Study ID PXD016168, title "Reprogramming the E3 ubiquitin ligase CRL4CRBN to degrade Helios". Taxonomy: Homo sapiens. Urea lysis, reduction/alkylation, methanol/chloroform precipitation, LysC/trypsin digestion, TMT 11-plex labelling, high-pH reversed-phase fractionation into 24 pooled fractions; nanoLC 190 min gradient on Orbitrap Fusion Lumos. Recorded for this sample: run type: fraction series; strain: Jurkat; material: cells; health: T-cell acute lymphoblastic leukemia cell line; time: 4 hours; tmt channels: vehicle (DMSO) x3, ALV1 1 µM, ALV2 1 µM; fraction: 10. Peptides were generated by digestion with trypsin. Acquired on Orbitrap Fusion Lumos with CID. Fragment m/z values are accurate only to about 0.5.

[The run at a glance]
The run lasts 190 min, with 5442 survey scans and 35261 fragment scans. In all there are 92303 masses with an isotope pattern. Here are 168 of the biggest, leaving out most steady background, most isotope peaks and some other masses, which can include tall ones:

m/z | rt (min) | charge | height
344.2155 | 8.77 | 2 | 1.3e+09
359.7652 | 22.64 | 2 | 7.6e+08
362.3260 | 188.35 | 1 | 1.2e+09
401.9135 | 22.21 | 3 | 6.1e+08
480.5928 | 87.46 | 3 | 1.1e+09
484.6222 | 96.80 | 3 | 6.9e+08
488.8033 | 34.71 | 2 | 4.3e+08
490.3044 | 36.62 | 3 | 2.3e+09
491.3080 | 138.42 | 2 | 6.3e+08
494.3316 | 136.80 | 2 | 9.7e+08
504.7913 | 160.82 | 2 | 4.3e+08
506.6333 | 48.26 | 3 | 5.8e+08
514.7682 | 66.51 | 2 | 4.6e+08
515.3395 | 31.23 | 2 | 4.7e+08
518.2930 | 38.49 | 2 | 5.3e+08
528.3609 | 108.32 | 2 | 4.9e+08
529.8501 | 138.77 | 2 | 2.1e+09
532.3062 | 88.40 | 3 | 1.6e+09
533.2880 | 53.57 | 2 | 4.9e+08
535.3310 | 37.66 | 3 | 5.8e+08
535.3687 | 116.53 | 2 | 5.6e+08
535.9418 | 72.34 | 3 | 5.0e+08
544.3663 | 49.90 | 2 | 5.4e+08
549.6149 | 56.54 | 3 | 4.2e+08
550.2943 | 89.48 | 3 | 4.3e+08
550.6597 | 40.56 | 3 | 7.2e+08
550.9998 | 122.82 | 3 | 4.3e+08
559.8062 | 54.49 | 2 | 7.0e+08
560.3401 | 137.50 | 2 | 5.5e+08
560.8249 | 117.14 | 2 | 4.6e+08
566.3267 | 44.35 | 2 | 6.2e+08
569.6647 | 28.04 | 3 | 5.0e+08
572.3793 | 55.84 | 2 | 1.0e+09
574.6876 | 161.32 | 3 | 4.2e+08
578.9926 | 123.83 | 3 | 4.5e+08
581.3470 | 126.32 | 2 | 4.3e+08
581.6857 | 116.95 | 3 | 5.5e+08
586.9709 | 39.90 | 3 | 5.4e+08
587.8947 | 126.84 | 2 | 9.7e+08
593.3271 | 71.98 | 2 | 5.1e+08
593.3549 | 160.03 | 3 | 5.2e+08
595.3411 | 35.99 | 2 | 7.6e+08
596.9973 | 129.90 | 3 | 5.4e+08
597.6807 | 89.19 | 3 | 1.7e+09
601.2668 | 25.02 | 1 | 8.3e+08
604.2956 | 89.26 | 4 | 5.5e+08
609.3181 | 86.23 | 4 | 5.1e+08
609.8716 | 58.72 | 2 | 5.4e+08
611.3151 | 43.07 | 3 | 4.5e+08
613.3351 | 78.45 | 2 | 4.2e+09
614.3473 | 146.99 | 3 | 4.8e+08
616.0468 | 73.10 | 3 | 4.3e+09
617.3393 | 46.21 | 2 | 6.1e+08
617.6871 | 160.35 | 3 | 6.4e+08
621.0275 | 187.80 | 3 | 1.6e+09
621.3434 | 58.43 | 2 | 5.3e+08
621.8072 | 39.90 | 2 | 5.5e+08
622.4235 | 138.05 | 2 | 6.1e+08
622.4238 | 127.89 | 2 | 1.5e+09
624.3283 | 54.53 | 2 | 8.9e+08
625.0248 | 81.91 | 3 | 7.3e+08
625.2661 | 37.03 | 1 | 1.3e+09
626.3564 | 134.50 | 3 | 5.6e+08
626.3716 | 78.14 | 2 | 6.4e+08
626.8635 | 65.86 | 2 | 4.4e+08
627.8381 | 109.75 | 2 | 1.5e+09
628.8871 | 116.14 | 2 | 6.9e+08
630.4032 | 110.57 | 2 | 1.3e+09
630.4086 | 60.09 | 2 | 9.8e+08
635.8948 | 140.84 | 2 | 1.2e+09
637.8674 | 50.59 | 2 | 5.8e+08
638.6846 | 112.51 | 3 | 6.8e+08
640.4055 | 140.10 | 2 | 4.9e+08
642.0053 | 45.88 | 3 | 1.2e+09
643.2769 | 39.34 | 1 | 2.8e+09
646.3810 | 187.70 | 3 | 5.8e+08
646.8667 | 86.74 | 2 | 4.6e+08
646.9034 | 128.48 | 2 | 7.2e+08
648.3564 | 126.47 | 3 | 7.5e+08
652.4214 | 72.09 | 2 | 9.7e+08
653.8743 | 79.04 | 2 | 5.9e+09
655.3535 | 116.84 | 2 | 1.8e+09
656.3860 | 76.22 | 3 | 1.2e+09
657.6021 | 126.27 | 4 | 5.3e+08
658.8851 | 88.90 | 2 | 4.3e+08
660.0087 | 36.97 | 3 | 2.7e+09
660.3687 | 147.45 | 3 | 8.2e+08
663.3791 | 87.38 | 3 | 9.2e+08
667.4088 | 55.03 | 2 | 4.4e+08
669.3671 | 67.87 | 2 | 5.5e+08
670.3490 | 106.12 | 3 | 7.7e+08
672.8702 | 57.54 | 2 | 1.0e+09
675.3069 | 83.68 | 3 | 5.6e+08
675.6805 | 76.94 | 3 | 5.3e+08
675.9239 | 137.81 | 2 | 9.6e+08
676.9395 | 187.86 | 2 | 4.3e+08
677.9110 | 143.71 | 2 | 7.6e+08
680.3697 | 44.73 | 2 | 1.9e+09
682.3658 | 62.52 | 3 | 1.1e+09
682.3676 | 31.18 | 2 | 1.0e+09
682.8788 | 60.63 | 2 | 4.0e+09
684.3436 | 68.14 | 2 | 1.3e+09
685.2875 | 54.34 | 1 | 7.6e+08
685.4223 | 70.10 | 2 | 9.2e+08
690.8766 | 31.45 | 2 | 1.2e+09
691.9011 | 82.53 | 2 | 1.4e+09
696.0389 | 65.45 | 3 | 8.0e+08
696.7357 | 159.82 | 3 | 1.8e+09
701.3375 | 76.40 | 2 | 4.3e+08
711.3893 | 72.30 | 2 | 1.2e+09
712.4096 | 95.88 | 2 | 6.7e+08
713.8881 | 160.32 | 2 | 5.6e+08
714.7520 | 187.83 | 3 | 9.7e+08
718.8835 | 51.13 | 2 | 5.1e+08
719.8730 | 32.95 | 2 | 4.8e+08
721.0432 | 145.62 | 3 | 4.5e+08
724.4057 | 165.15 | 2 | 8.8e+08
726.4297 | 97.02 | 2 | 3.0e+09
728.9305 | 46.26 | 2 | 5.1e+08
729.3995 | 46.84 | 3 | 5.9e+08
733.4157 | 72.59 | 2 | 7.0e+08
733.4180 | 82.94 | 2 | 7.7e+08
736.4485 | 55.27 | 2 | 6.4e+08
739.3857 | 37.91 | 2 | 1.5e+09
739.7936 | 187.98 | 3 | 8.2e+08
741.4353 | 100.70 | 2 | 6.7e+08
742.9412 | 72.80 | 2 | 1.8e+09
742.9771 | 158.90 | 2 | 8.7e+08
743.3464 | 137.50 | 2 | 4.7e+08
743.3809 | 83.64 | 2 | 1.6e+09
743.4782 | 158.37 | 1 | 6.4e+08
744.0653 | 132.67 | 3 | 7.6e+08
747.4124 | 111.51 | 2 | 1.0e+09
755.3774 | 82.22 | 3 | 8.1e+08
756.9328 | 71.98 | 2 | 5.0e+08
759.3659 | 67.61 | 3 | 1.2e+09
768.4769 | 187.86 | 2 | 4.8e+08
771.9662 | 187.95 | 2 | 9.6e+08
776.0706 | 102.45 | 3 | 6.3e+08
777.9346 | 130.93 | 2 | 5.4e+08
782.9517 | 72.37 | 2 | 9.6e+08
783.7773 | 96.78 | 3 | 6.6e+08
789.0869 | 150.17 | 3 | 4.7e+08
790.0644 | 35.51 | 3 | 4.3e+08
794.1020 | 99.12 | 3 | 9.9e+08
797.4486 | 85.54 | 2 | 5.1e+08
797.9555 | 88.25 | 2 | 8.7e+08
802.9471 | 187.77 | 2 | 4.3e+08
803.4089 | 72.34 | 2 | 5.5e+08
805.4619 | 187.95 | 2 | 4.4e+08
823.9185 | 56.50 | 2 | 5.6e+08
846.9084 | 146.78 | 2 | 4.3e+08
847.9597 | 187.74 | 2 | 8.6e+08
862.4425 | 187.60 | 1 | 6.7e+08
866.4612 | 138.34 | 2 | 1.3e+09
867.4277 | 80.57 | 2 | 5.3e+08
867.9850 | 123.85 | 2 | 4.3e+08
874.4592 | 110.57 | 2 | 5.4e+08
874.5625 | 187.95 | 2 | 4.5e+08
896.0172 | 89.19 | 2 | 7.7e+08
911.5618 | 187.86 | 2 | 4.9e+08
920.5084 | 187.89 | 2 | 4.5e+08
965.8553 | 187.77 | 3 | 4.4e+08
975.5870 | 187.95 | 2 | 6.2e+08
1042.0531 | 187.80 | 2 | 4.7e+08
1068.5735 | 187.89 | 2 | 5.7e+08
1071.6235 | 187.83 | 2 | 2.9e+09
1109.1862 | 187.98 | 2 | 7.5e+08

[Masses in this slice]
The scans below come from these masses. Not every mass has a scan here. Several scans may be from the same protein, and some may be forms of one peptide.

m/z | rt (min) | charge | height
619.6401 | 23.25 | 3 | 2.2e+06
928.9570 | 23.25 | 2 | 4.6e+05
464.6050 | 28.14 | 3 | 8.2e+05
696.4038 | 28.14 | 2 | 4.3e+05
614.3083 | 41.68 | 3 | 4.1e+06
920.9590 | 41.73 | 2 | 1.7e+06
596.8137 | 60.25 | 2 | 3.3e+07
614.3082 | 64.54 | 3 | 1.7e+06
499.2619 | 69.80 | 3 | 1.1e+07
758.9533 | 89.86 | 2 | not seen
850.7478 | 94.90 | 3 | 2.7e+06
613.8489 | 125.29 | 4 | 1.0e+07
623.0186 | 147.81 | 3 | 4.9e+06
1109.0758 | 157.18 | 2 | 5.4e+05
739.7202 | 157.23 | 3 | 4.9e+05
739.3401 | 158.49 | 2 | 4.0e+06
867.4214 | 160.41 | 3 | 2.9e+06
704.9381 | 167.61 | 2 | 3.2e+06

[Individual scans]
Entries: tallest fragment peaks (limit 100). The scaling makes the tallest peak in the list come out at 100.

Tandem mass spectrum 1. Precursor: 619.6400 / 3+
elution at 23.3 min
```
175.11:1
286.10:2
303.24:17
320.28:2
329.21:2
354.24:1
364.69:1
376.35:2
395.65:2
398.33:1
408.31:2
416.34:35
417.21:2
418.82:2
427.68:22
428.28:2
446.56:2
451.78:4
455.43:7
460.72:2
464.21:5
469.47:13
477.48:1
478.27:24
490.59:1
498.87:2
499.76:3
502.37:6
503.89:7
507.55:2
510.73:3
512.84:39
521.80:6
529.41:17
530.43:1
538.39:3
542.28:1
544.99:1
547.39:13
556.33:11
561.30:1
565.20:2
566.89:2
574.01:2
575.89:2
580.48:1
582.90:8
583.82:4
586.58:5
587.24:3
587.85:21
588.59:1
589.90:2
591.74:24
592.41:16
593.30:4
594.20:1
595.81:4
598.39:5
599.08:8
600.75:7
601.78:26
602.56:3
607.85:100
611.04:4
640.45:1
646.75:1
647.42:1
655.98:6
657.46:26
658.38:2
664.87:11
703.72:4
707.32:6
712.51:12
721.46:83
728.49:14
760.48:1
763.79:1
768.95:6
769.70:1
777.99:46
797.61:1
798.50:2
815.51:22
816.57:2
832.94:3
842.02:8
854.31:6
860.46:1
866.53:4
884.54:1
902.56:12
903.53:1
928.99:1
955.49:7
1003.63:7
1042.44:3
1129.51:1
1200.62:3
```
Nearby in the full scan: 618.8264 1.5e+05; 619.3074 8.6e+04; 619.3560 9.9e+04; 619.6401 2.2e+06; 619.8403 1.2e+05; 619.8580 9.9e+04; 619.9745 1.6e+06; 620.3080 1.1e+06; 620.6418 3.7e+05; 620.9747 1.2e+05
Top candidate: (tmt)-TM(ox)DNM(ox)TSSAQIIQR, 0.99
Source protein: RNA-binding protein 7 (RBM7, Q9Y580)
Peak assignments:
303.24 y(2)
416.34 y(3)
529.41 y(4)
657.46 y(5)
728.49 y(6)
815.51 y(7)
408.31 y(7)²⁺
902.56 y(8)
451.78 y(8)²⁺
1003.63 y(9)
502.37 y(9)²⁺
575.89 y(10)²⁺
478.27 b(2)
707.32 b(4)
854.31 b(5)
427.68 b(5)²⁺
955.49 b(6)
1042.44 b(7)
521.80 b(7)²⁺
1200.62 b(9)
600.75 b(9)²⁺
664.87 b(10)²⁺
721.46 b(11)²⁺
777.99 b(12)²⁺
842.02 b(13)²⁺
566.89 y(10)-H2O²⁺
512.84 b(7)-H2O²⁺
556.33 b(8)-H2O²⁺
591.74 b(9)-H2O²⁺
655.98 b(10)-H2O²⁺
712.51 b(11)-H2O²⁺
768.95 b(12)-H2O²⁺
832.94 b(13)-H2O²⁺
417.21 y(3) 13C
530.43 y(4) 13C
658.38 y(5) 13C
816.57 y(7) 13C
903.53 y(8) 13C

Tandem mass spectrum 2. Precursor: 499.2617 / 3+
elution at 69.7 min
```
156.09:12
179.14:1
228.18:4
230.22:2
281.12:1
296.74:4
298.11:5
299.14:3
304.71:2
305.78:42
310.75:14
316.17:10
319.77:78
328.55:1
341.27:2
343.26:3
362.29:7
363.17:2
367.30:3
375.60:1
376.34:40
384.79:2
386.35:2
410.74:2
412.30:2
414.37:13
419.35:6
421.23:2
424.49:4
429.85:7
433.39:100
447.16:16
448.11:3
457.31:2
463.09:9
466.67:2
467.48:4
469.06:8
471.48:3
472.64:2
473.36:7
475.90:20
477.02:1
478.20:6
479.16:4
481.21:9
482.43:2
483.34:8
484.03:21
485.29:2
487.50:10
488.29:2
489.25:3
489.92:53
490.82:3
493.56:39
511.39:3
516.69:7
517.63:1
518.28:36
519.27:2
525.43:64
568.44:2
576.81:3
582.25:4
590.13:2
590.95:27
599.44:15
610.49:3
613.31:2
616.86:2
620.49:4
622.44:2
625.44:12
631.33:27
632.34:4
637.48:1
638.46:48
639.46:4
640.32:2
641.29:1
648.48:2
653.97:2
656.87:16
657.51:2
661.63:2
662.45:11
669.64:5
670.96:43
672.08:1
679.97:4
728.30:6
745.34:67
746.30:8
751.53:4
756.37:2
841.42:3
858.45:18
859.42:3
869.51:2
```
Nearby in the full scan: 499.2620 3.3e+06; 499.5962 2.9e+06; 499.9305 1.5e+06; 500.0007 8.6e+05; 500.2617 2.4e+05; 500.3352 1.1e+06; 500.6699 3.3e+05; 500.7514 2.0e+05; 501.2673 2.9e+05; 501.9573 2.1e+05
Top candidate: (tmt)-LASHLNLAMC(cam)H, 0.99
Source protein: Peptidyl-prolyl cis-trans isomerase FKBP4 (FKBP4, Q02790)
Peak assignments:
156.09 y(1)
316.17 y(2)
447.16 y(3)
518.28 y(4)
631.33 y(5)
745.34 y(6)
858.45 y(7)
429.85 y(7)²⁺
343.26 b(1)
414.37 b(2)
638.46 b(4)
319.77 b(4)²⁺
751.53 b(5)
376.34 b(5)²⁺
433.39 b(6)²⁺
489.92 b(7)²⁺
525.43 b(8)²⁺
590.95 b(9)²⁺
670.96 b(10)²⁺
298.11 y(2)-H2O
483.34 b(3)-H2O
473.36 a(3)
493.56 p-H2O³⁺
448.11 y(3) 13C
519.27 y(4) 13C
632.34 y(5) 13C
639.46 b(4) 13C
746.30 y(6) 13C
859.42 y(7) 13C

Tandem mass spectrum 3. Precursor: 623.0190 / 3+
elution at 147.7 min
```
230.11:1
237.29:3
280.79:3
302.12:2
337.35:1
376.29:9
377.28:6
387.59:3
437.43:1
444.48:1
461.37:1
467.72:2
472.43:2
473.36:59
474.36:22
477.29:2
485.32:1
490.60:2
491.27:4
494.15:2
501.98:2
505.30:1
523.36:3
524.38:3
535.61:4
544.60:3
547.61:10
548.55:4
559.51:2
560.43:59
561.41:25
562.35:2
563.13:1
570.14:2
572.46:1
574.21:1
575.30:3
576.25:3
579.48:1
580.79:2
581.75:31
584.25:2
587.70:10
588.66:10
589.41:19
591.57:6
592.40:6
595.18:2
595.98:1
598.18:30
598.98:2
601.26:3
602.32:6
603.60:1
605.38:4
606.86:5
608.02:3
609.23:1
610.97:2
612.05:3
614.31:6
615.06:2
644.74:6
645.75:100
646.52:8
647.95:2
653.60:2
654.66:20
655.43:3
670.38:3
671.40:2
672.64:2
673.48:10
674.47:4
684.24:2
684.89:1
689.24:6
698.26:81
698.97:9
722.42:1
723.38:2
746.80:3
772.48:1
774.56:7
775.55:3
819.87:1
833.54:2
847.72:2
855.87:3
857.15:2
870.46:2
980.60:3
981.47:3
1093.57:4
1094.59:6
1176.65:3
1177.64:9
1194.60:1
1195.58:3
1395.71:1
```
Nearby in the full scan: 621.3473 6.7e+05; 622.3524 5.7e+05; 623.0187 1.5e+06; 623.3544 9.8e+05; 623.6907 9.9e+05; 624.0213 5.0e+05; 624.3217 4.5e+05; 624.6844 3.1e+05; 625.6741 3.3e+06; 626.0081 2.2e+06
Top candidate: EPVYLSGYGVELAIK(tmt), 0.50
Source protein: UDP-glucose:glycoprotein glucosyltransferase 1 (UGGT1, Q9NYU2), if the peptide is right
Peak assignments:
376.29 y(1)
560.43 y(3)
673.48 y(4)
602.32 b(5)
689.24 b(6)
598.18 b(11)²⁺
654.66 b(12)²⁺
584.25 b(5)-H2O
645.75 b(12)-H2O²⁺
674.47 y(4) 13C

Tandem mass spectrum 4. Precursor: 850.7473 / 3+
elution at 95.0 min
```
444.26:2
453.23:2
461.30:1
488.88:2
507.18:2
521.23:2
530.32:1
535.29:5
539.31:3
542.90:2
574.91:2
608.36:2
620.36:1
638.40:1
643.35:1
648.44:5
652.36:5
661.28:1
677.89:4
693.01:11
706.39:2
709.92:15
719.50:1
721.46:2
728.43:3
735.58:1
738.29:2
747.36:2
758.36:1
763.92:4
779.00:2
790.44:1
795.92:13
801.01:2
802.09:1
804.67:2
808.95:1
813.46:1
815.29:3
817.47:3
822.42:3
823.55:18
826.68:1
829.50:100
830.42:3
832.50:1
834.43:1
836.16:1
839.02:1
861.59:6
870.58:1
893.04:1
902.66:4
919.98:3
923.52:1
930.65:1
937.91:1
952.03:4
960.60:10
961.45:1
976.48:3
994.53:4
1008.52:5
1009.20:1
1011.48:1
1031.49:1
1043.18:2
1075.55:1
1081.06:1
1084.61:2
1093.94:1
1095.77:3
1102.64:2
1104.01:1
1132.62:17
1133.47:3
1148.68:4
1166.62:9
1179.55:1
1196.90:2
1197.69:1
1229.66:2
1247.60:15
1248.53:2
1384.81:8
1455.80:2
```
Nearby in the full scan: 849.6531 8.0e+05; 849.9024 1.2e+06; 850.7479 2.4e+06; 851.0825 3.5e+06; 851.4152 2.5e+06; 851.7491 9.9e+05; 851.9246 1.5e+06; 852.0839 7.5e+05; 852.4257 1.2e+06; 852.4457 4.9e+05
Top candidate: (tmt)-AC(cam)M(ox)LTTATAHDGDVNVISWSR, 0.99
Source protein: Glutamate-rich WD repeat-containing protein 1 (GRWD1, Q9BQ67)
Peak assignments:
535.29 y(4)
648.44 y(5)
861.59 y(7)
960.60 y(8)
1132.62 y(10)
1247.60 y(11)
1384.81 y(12)
693.01 y(12)²⁺
1455.80 y(13)
728.43 y(13)²⁺
779.00 y(14)²⁺
822.42 b(5)
994.53 b(7)
1166.62 b(9)
652.36 b(10)²⁺
709.92 b(11)²⁺
795.92 b(13)²⁺
902.66 b(15)²⁺
952.03 b(16)²⁺
1008.52 b(17)²⁺
976.48 b(7)-H2O
1148.68 b(9)-H2O
961.45 y(8) 13C
1133.47 y(10) 13C
1248.53 y(11) 13C

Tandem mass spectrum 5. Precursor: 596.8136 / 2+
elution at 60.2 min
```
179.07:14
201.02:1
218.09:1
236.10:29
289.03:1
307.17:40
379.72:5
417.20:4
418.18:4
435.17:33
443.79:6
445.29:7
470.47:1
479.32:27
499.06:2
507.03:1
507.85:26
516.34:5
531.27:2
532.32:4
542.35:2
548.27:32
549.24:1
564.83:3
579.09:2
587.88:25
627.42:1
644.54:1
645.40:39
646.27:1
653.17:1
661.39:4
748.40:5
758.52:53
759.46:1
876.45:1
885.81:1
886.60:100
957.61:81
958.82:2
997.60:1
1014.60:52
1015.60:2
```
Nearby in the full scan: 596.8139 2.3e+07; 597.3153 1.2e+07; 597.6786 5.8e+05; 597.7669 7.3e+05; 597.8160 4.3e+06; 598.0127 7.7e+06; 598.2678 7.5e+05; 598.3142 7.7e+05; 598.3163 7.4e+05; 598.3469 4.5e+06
Top candidate: (tmt)-SGASILQAGC(cam), 0.99
Source protein: Thioredoxin reductase 1, cytoplasmic (TXNRD1, Q16881)
Peak assignments:
179.07 y(1)
236.10 y(2)
307.17 y(3)
435.17 y(4)
548.27 y(5)
661.39 y(6)
748.40 y(7)
445.29 b(3)
532.32 b(4)
645.40 b(5)
758.52 b(6)
886.60 b(7)
957.61 b(8)
1014.60 b(9)
418.18 y(4)-NH3
531.27 y(5)-NH3
627.42 b(5)-H2O
587.88 p-H2O²⁺
549.24 y(5) 13C
646.27 b(5) 13C
759.46 b(6) 13C
1015.60 b(9) 13C

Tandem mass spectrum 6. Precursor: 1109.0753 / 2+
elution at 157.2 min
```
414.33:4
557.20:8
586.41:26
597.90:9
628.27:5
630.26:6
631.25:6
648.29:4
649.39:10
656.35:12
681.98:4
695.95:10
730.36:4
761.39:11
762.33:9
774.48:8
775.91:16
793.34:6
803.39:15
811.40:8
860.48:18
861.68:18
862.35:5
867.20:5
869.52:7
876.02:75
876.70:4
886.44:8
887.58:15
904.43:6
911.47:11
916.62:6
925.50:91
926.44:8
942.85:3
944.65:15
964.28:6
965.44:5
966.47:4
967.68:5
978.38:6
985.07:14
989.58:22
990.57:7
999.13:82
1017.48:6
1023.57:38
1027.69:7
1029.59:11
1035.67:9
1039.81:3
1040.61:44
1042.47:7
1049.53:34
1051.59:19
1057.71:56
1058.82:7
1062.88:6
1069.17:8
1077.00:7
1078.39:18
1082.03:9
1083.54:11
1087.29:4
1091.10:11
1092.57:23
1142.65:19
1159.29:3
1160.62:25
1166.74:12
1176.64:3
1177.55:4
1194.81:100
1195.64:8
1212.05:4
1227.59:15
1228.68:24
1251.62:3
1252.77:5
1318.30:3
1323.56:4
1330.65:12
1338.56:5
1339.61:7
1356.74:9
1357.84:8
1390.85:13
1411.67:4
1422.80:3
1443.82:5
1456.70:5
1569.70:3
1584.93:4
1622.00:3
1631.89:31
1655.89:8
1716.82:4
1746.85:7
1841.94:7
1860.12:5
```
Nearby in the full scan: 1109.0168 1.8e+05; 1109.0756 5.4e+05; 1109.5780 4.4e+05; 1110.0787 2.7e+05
Top candidate: (tmt)-QLDSTIGIHPVC(cam)AEVFTT, 0.99
Source protein: Thioredoxin reductase 1, cytoplasmic (TXNRD1, Q16881)
Peak assignments:
1023.57 y(9)
1160.62 y(10)
1330.65 y(12)
1443.82 y(13)
1631.89 y(15)
1746.85 y(16)
1860.12 y(17)
586.41 b(3)
774.48 b(5)
887.58 b(6)
944.65 b(7)
1057.71 b(8)
1194.81 b(9)
597.90 b(9)²⁺
1390.85 b(11)
695.95 b(11)²⁺
1622.00 b(13)
876.02 b(14)²⁺
925.50 b(15)²⁺
999.13 b(16)²⁺
1049.53 b(17)²⁺
649.39 y(6)-H2O
1142.65 y(10)-H2O
1841.94 y(17)-H2O
656.35 b(4)-NH3
869.52 b(6)-H2O
1039.81 b(8)-H2O
1040.61 b(8)-NH3
1176.64 b(9)-H2O
916.62 a(7)
1166.74 a(9)
1058.82 b(8) 13C
1195.64 b(9) 13C

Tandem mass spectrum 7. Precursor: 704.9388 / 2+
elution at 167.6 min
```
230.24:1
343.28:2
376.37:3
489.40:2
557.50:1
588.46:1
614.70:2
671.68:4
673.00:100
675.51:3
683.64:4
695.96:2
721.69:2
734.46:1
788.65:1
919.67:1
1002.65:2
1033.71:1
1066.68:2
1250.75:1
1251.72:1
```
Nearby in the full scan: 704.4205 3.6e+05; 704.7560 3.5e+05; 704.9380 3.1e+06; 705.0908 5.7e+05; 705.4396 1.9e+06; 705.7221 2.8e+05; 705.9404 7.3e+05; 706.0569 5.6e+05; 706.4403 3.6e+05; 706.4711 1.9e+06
Top candidate: (tmt)-IM(ox)MLSVLK(tmt), 0.80; else (tmt)-IMM(ox)LSVLK(tmt), 0.10
Same sequence; the site is what is uncertain.
Source protein: UDP-glucose:glycoprotein glucosyltransferase 1 (UGGT1, Q9NYU2)
Peak assignments (first sequence):
376.37 y(1)
489.40 y(2)
588.46 y(3)
675.51 y(4)
343.28 b(1)
734.46 b(4)
1033.71 b(7)

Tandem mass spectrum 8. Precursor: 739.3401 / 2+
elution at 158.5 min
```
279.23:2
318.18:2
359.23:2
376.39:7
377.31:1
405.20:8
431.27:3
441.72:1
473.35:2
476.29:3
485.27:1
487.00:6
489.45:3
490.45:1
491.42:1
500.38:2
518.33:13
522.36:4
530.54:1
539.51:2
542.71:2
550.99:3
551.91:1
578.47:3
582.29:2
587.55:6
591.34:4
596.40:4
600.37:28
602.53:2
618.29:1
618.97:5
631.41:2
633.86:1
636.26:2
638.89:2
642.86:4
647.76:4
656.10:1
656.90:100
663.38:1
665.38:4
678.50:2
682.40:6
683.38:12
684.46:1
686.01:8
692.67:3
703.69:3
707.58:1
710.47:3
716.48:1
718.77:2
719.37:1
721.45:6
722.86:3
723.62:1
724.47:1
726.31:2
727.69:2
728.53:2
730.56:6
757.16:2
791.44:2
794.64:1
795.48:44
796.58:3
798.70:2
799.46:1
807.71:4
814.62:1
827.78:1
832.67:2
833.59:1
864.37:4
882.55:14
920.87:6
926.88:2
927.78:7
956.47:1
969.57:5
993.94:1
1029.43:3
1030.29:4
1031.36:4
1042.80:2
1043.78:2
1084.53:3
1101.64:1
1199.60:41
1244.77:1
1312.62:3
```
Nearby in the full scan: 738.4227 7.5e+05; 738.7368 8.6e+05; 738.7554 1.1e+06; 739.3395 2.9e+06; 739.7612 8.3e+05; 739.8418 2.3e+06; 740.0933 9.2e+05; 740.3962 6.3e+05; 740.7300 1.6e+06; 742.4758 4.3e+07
Top candidate: (tmt)-EYC(cam)ISSDDLF, 0.99
Source protein: Thioredoxin reductase 1, cytoplasmic (TXNRD1, Q16881)
Peak assignments:
596.40 y(5)
683.38 y(6)
522.36 b(2)
682.40 b(3)
795.48 b(4)
882.55 b(5)
969.57 b(6)
1084.53 b(7)
1199.60 b(8)
1312.62 b(9)
578.47 y(5)-H2O
730.56 p-H2O²⁺
684.46 y(6) 13C

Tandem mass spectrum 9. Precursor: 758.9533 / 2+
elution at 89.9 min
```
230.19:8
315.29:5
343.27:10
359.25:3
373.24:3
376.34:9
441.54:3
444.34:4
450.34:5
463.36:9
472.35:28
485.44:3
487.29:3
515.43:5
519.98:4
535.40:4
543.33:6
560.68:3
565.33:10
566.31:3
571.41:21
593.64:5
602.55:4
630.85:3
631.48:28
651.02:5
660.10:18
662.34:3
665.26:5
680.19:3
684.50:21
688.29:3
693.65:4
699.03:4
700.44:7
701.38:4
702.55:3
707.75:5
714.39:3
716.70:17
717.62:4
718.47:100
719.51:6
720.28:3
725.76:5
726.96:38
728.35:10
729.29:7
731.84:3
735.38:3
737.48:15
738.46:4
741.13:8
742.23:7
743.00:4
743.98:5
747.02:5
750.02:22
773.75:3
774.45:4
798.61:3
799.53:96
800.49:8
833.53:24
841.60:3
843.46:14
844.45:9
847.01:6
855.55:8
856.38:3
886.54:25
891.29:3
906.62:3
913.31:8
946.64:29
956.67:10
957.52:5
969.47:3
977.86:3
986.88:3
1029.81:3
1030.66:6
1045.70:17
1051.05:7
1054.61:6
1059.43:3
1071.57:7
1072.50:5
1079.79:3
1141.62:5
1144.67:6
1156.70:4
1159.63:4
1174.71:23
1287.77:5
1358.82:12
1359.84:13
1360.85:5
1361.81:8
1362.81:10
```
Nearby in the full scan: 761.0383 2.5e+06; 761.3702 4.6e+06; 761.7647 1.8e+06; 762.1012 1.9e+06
Top candidate: (tmt)-IEVLDSPASK(tmt), 0.99
Source protein: NOP protein chaperone 1 (NOPCHAP1, Q8N5I9)
Peak assignments:
376.34 y(1)
463.36 y(2)
631.48 y(4)
718.47 y(5)
833.53 y(6)
946.64 y(7)
1045.70 y(8)
1174.71 y(9)
343.27 b(1)
472.35 b(2)
571.41 b(3)
684.50 b(4)
799.53 b(5)
886.54 b(6)
1054.61 b(8)
1141.62 b(9)
359.25 y(1)-NH3
700.44 y(5)-H2O
1156.70 y(9)-H2O
315.29 a(1)
444.34 a(2)
543.33 a(3)
750.02 p-H2O²⁺
719.51 y(5) 13C
800.49 b(5) 13C

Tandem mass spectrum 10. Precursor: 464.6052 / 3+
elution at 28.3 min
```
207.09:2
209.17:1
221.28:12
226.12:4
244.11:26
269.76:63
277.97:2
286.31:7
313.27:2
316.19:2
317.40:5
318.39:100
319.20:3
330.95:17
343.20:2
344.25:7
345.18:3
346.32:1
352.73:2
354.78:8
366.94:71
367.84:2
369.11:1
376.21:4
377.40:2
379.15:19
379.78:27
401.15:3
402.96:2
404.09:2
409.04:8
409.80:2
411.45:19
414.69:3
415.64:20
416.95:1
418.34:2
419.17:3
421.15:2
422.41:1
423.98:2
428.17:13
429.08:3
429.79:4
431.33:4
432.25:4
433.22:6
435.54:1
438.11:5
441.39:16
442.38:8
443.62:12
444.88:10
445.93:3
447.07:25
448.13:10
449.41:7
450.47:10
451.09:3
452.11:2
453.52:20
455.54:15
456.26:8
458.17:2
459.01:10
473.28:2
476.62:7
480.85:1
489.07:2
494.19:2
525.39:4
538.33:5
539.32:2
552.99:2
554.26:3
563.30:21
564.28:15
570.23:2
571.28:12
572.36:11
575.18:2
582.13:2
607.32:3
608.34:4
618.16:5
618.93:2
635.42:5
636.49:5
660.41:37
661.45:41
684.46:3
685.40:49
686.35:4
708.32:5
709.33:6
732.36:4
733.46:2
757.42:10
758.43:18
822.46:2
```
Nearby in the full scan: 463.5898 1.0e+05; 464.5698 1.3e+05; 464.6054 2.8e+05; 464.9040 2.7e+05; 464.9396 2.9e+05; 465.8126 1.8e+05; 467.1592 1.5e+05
Top candidate: (tmt)-GGPPPPPPPPPR, 0.90
Source protein: Protein ENL (MLLT1, Q03111)
Peak assignments:
563.30 y(5)
660.41 y(6)
330.95 y(6)²⁺
757.42 y(7)
379.15 y(7)²⁺
428.17 y(8)²⁺
344.25 b(2)
441.39 b(3)
538.33 b(4)
269.76 b(4)²⁺
635.42 b(5)
318.39 b(5)²⁺
732.36 b(6)
366.94 b(6)²⁺
415.64 b(7)²⁺
459.01 p-H2O³⁺
539.32 b(4) 13C
733.46 b(6) 13C

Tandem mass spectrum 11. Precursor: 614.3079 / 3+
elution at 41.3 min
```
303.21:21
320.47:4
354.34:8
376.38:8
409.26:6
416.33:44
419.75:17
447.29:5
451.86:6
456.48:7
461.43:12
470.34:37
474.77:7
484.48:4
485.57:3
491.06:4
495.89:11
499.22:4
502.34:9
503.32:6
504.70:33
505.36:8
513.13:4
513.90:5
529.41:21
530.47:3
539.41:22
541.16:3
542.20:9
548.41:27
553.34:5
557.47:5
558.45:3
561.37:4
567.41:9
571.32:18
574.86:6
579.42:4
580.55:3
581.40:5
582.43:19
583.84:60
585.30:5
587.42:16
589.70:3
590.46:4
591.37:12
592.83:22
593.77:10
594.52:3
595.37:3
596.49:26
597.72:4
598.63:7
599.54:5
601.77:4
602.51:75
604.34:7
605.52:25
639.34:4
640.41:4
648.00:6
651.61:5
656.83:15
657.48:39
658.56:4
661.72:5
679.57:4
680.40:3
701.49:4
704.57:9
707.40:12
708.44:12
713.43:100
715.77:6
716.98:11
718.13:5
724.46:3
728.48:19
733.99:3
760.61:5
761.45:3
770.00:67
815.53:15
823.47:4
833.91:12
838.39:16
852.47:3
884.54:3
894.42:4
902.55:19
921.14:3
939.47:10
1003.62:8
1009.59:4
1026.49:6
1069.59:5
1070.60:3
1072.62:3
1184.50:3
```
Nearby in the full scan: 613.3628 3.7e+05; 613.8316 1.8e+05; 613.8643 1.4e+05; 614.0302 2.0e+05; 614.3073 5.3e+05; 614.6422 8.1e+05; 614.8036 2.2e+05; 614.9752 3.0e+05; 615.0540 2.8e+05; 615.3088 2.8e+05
Relative to scan 1, the neutral mass is about 16.00 Da lighter. The peaks in common include that scan's y(4), y(5), y(6), y(7), y(8), y(8)²⁺, y(9) and y(9)²⁺. Moved by the same mass, divided by the ion's charge: scan 1's b(5) to 838.39, b(5)²⁺ to 419.75, b(6) to 939.47, b(7) to 1026.49, b(9) to 1184.50.
Top candidate: (tmt)-TM(ox)DNMTSSAQIIQR, 0.95
Source protein: RNA-binding protein 7 (RBM7, Q9Y580)
Peak assignments:
303.21 y(2)
416.33 y(3)
529.41 y(4)
657.48 y(5)
728.48 y(6)
815.53 y(7)
902.55 y(8)
451.86 y(8)²⁺
1003.62 y(9)
502.34 y(9)²⁺
707.40 b(4)
838.39 b(5)
419.75 b(5)²⁺
939.47 b(6)
470.34 b(6)²⁺
1026.49 b(7)
1184.50 b(9)
592.83 b(9)²⁺
656.83 b(10)²⁺
713.43 b(11)²⁺
770.00 b(12)²⁺
833.91 b(13)²⁺
504.70 b(7)-H2O²⁺
548.41 b(8)-H2O²⁺
583.84 b(9)-H2O²⁺
704.57 b(11)-H2O²⁺
530.47 y(4) 13C
658.56 y(5) 13C

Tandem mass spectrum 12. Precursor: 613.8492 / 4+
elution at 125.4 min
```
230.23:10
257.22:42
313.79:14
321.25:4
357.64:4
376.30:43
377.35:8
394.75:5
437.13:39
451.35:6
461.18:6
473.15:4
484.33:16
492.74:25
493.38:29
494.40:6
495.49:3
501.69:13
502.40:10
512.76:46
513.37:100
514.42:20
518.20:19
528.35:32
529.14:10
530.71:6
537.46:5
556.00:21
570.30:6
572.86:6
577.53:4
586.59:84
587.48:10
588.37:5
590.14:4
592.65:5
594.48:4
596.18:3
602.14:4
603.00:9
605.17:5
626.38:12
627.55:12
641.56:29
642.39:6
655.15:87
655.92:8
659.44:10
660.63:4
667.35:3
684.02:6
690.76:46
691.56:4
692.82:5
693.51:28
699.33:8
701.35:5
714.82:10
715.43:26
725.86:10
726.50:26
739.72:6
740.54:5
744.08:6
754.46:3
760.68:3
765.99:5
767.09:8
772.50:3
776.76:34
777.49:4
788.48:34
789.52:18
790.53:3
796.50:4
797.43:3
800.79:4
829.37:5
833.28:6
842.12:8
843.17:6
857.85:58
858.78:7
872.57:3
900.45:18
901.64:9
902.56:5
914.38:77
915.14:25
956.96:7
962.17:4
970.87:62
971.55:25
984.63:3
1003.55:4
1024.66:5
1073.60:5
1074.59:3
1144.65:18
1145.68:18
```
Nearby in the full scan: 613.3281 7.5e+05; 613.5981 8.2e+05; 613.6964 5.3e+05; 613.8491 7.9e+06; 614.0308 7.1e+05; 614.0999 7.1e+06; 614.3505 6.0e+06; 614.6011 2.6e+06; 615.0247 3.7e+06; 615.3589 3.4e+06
Top candidate: (tmt)-GTLSAELTAAHFGGGGGLLHK(tmt), 0.99
Source protein: Nucleolar protein 14 (NOP14, P78316)
Peak assignments:
376.30 y(1)
513.37 y(2)
257.22 y(2)²⁺
626.38 y(3)
313.79 y(3)²⁺
796.50 y(5)
1024.66 y(9)
586.59 y(10)²⁺
655.15 y(11)²⁺
437.13 y(11)³⁺
690.76 y(12)²⁺
725.86 y(13)²⁺
776.76 y(14)²⁺
518.20 y(14)³⁺
556.00 y(15)³⁺
659.44 b(5)
788.48 b(6)
1073.60 b(9)
1144.65 b(10)
641.56 b(11)²⁺
714.82 b(12)²⁺
857.85 b(17)²⁺
914.38 b(18)²⁺
970.87 b(19)²⁺
377.35 y(1) 13C
514.42 y(2) 13C
660.63 b(5) 13C
789.52 b(6) 13C
1074.59 b(9) 13C

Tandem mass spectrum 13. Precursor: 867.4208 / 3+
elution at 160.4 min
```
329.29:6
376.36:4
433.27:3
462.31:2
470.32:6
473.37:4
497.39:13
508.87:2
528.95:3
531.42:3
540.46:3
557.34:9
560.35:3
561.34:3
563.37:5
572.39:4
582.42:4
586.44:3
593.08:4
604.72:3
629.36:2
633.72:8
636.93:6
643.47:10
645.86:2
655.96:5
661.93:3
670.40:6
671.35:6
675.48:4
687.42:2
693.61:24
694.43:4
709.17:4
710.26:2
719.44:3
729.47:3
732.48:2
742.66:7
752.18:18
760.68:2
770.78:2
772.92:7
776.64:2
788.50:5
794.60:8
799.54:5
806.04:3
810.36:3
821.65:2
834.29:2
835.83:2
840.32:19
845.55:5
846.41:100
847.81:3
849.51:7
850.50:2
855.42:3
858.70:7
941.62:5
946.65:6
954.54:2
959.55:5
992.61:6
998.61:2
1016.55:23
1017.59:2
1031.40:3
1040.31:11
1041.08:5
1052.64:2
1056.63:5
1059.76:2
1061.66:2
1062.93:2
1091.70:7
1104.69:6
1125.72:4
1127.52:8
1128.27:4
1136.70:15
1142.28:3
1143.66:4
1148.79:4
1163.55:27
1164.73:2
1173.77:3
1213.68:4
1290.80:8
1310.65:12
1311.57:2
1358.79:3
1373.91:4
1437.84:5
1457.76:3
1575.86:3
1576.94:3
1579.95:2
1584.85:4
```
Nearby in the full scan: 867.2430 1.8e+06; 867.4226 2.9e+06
Top candidate: (tmt)-VPAPVTM(ox)DSFFFGC(cam)ELSGHTR, 0.99
Source protein: Nucleoplasmin-3 (NPM3, O75607)
Peak assignments:
470.32 y(4)
557.34 y(5)
670.40 y(6)
799.54 y(7)
959.55 y(8)
1016.55 y(9)
1163.55 y(10)
582.42 y(10)²⁺
1310.65 y(11)
655.96 y(11)²⁺
1457.76 y(12)
729.47 y(12)²⁺
772.92 y(13)²⁺
954.54 y(16)²⁺
1052.64 y(18)²⁺
1136.70 y(20)²⁺
329.29 b(1)
497.39 b(3)
693.61 b(5)
794.60 b(6)
941.62 b(7)
1056.63 b(8)
1143.66 b(9)
1290.80 b(10)
645.86 b(10)²⁺
1437.84 b(11)
719.44 b(11)²⁺
1584.85 b(12)
1213.68 b(20)²⁺
1127.52 y(20)-H2O²⁺
752.18 y(20)-H2O³⁺
675.48 b(5)-H2O
694.43 b(5) 13C
1017.59 y(9) 13C
1164.73 y(10) 13C
1311.57 y(11) 13C

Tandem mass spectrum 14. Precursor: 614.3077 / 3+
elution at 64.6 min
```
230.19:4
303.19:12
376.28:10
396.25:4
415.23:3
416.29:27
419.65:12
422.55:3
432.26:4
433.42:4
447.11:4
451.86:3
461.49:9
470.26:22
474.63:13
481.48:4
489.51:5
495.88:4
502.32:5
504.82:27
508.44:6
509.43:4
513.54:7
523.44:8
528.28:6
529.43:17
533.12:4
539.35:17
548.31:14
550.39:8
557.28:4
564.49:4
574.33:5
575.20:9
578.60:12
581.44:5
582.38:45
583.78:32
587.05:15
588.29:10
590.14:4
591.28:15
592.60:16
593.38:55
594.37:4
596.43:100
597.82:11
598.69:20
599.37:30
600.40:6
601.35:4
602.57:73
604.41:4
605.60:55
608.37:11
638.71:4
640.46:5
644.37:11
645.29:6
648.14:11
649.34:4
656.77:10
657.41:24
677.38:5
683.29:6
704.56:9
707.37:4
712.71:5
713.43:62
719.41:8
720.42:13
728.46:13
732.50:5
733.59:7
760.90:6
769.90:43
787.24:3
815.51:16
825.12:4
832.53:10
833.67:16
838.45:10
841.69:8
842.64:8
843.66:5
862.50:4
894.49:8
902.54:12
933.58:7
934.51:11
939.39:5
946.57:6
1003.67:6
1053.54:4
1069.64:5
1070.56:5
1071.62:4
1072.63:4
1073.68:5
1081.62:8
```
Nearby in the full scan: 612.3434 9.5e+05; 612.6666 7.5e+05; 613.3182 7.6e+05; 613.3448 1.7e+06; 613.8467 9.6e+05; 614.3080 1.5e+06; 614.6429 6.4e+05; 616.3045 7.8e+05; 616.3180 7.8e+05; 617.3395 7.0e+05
The same precursor as scan 11, but 23 min later. Recurring here: scan 11's y(4), y(5), y(6), y(7), y(8), y(8)²⁺, y(9) and y(9)²⁺.
Top candidate: (tmt)-TM(ox)DNMTSSAQIIQR, 0.85
Source protein: RNA-binding protein 7 (RBM7, Q9Y580)
Peak assignments:
303.19 y(2)
416.29 y(3)
529.43 y(4)
657.41 y(5)
728.46 y(6)
815.51 y(7)
902.54 y(8)
451.86 y(8)²⁺
1003.67 y(9)
502.32 y(9)²⁺
707.37 b(4)
838.45 b(5)
939.39 b(6)
557.28 b(8)²⁺
656.77 b(10)²⁺
713.43 b(11)²⁺
769.90 b(12)²⁺
575.20 b(3)-H2O
504.82 b(7)-H2O²⁺
548.31 b(8)-H2O²⁺
583.78 b(9)-H2O²⁺
704.56 b(11)-H2O²⁺
608.37 p-H2O³⁺

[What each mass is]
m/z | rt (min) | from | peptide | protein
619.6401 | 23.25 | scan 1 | (tmt)-TM(ox)DNM(ox)TSSAQIIQR | RBM7
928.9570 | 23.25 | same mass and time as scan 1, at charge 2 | (tmt)-TM(ox)DNM(ox)TSSAQIIQR | RBM7
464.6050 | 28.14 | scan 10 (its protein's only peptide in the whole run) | (tmt)-GGPPPPPPPPPR | MLLT1 (rests on one peptide)
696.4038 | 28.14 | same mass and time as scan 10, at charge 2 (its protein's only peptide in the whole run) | (tmt)-GGPPPPPPPPPR | MLLT1 (rests on one peptide)
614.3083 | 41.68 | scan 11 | (tmt)-TM(ox)DNMTSSAQIIQR | RBM7
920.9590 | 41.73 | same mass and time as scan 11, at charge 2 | (tmt)-TM(ox)DNMTSSAQIIQR | RBM7
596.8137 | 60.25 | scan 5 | (tmt)-SGASILQAGC(cam) | TXNRD1
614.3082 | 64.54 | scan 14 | (tmt)-TM(ox)DNMTSSAQIIQR | RBM7
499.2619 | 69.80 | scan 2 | (tmt)-LASHLNLAMC(cam)H | FKBP4
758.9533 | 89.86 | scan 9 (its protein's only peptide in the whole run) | (tmt)-IEVLDSPASK(tmt) | NOPCHAP1 (rests on one peptide)
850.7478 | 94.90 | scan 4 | (tmt)-AC(cam)M(ox)LTTATAHDGDVNVISWSR | GRWD1
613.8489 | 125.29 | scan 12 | (tmt)-GTLSAELTAAHFGGGGGLLHK(tmt) | NOP14
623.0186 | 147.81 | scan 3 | EPVYLSGYGVELAIK(tmt) (only a guess) | UGGT1, if the peptide is right
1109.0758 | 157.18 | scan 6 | (tmt)-QLDSTIGIHPVC(cam)AEVFTT | TXNRD1
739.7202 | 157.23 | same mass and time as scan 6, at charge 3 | (tmt)-QLDSTIGIHPVC(cam)AEVFTT | TXNRD1
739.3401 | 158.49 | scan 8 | (tmt)-EYC(cam)ISSDDLF | TXNRD1
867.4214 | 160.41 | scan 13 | (tmt)-VPAPVTM(ox)DSFFFGC(cam)ELSGHTR | NPM3
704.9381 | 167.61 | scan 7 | (tmt)-IM(ox)MLSVLK(tmt) (site uncertain) | UGGT1

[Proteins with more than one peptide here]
- Scans 5, 6 and 8: 3 peptides of Thioredoxin reductase 1, cytoplasmic (TXNRD1, Q16881). These scans cover residues 325-334, 614-631 and 638-647 of its 649 residues.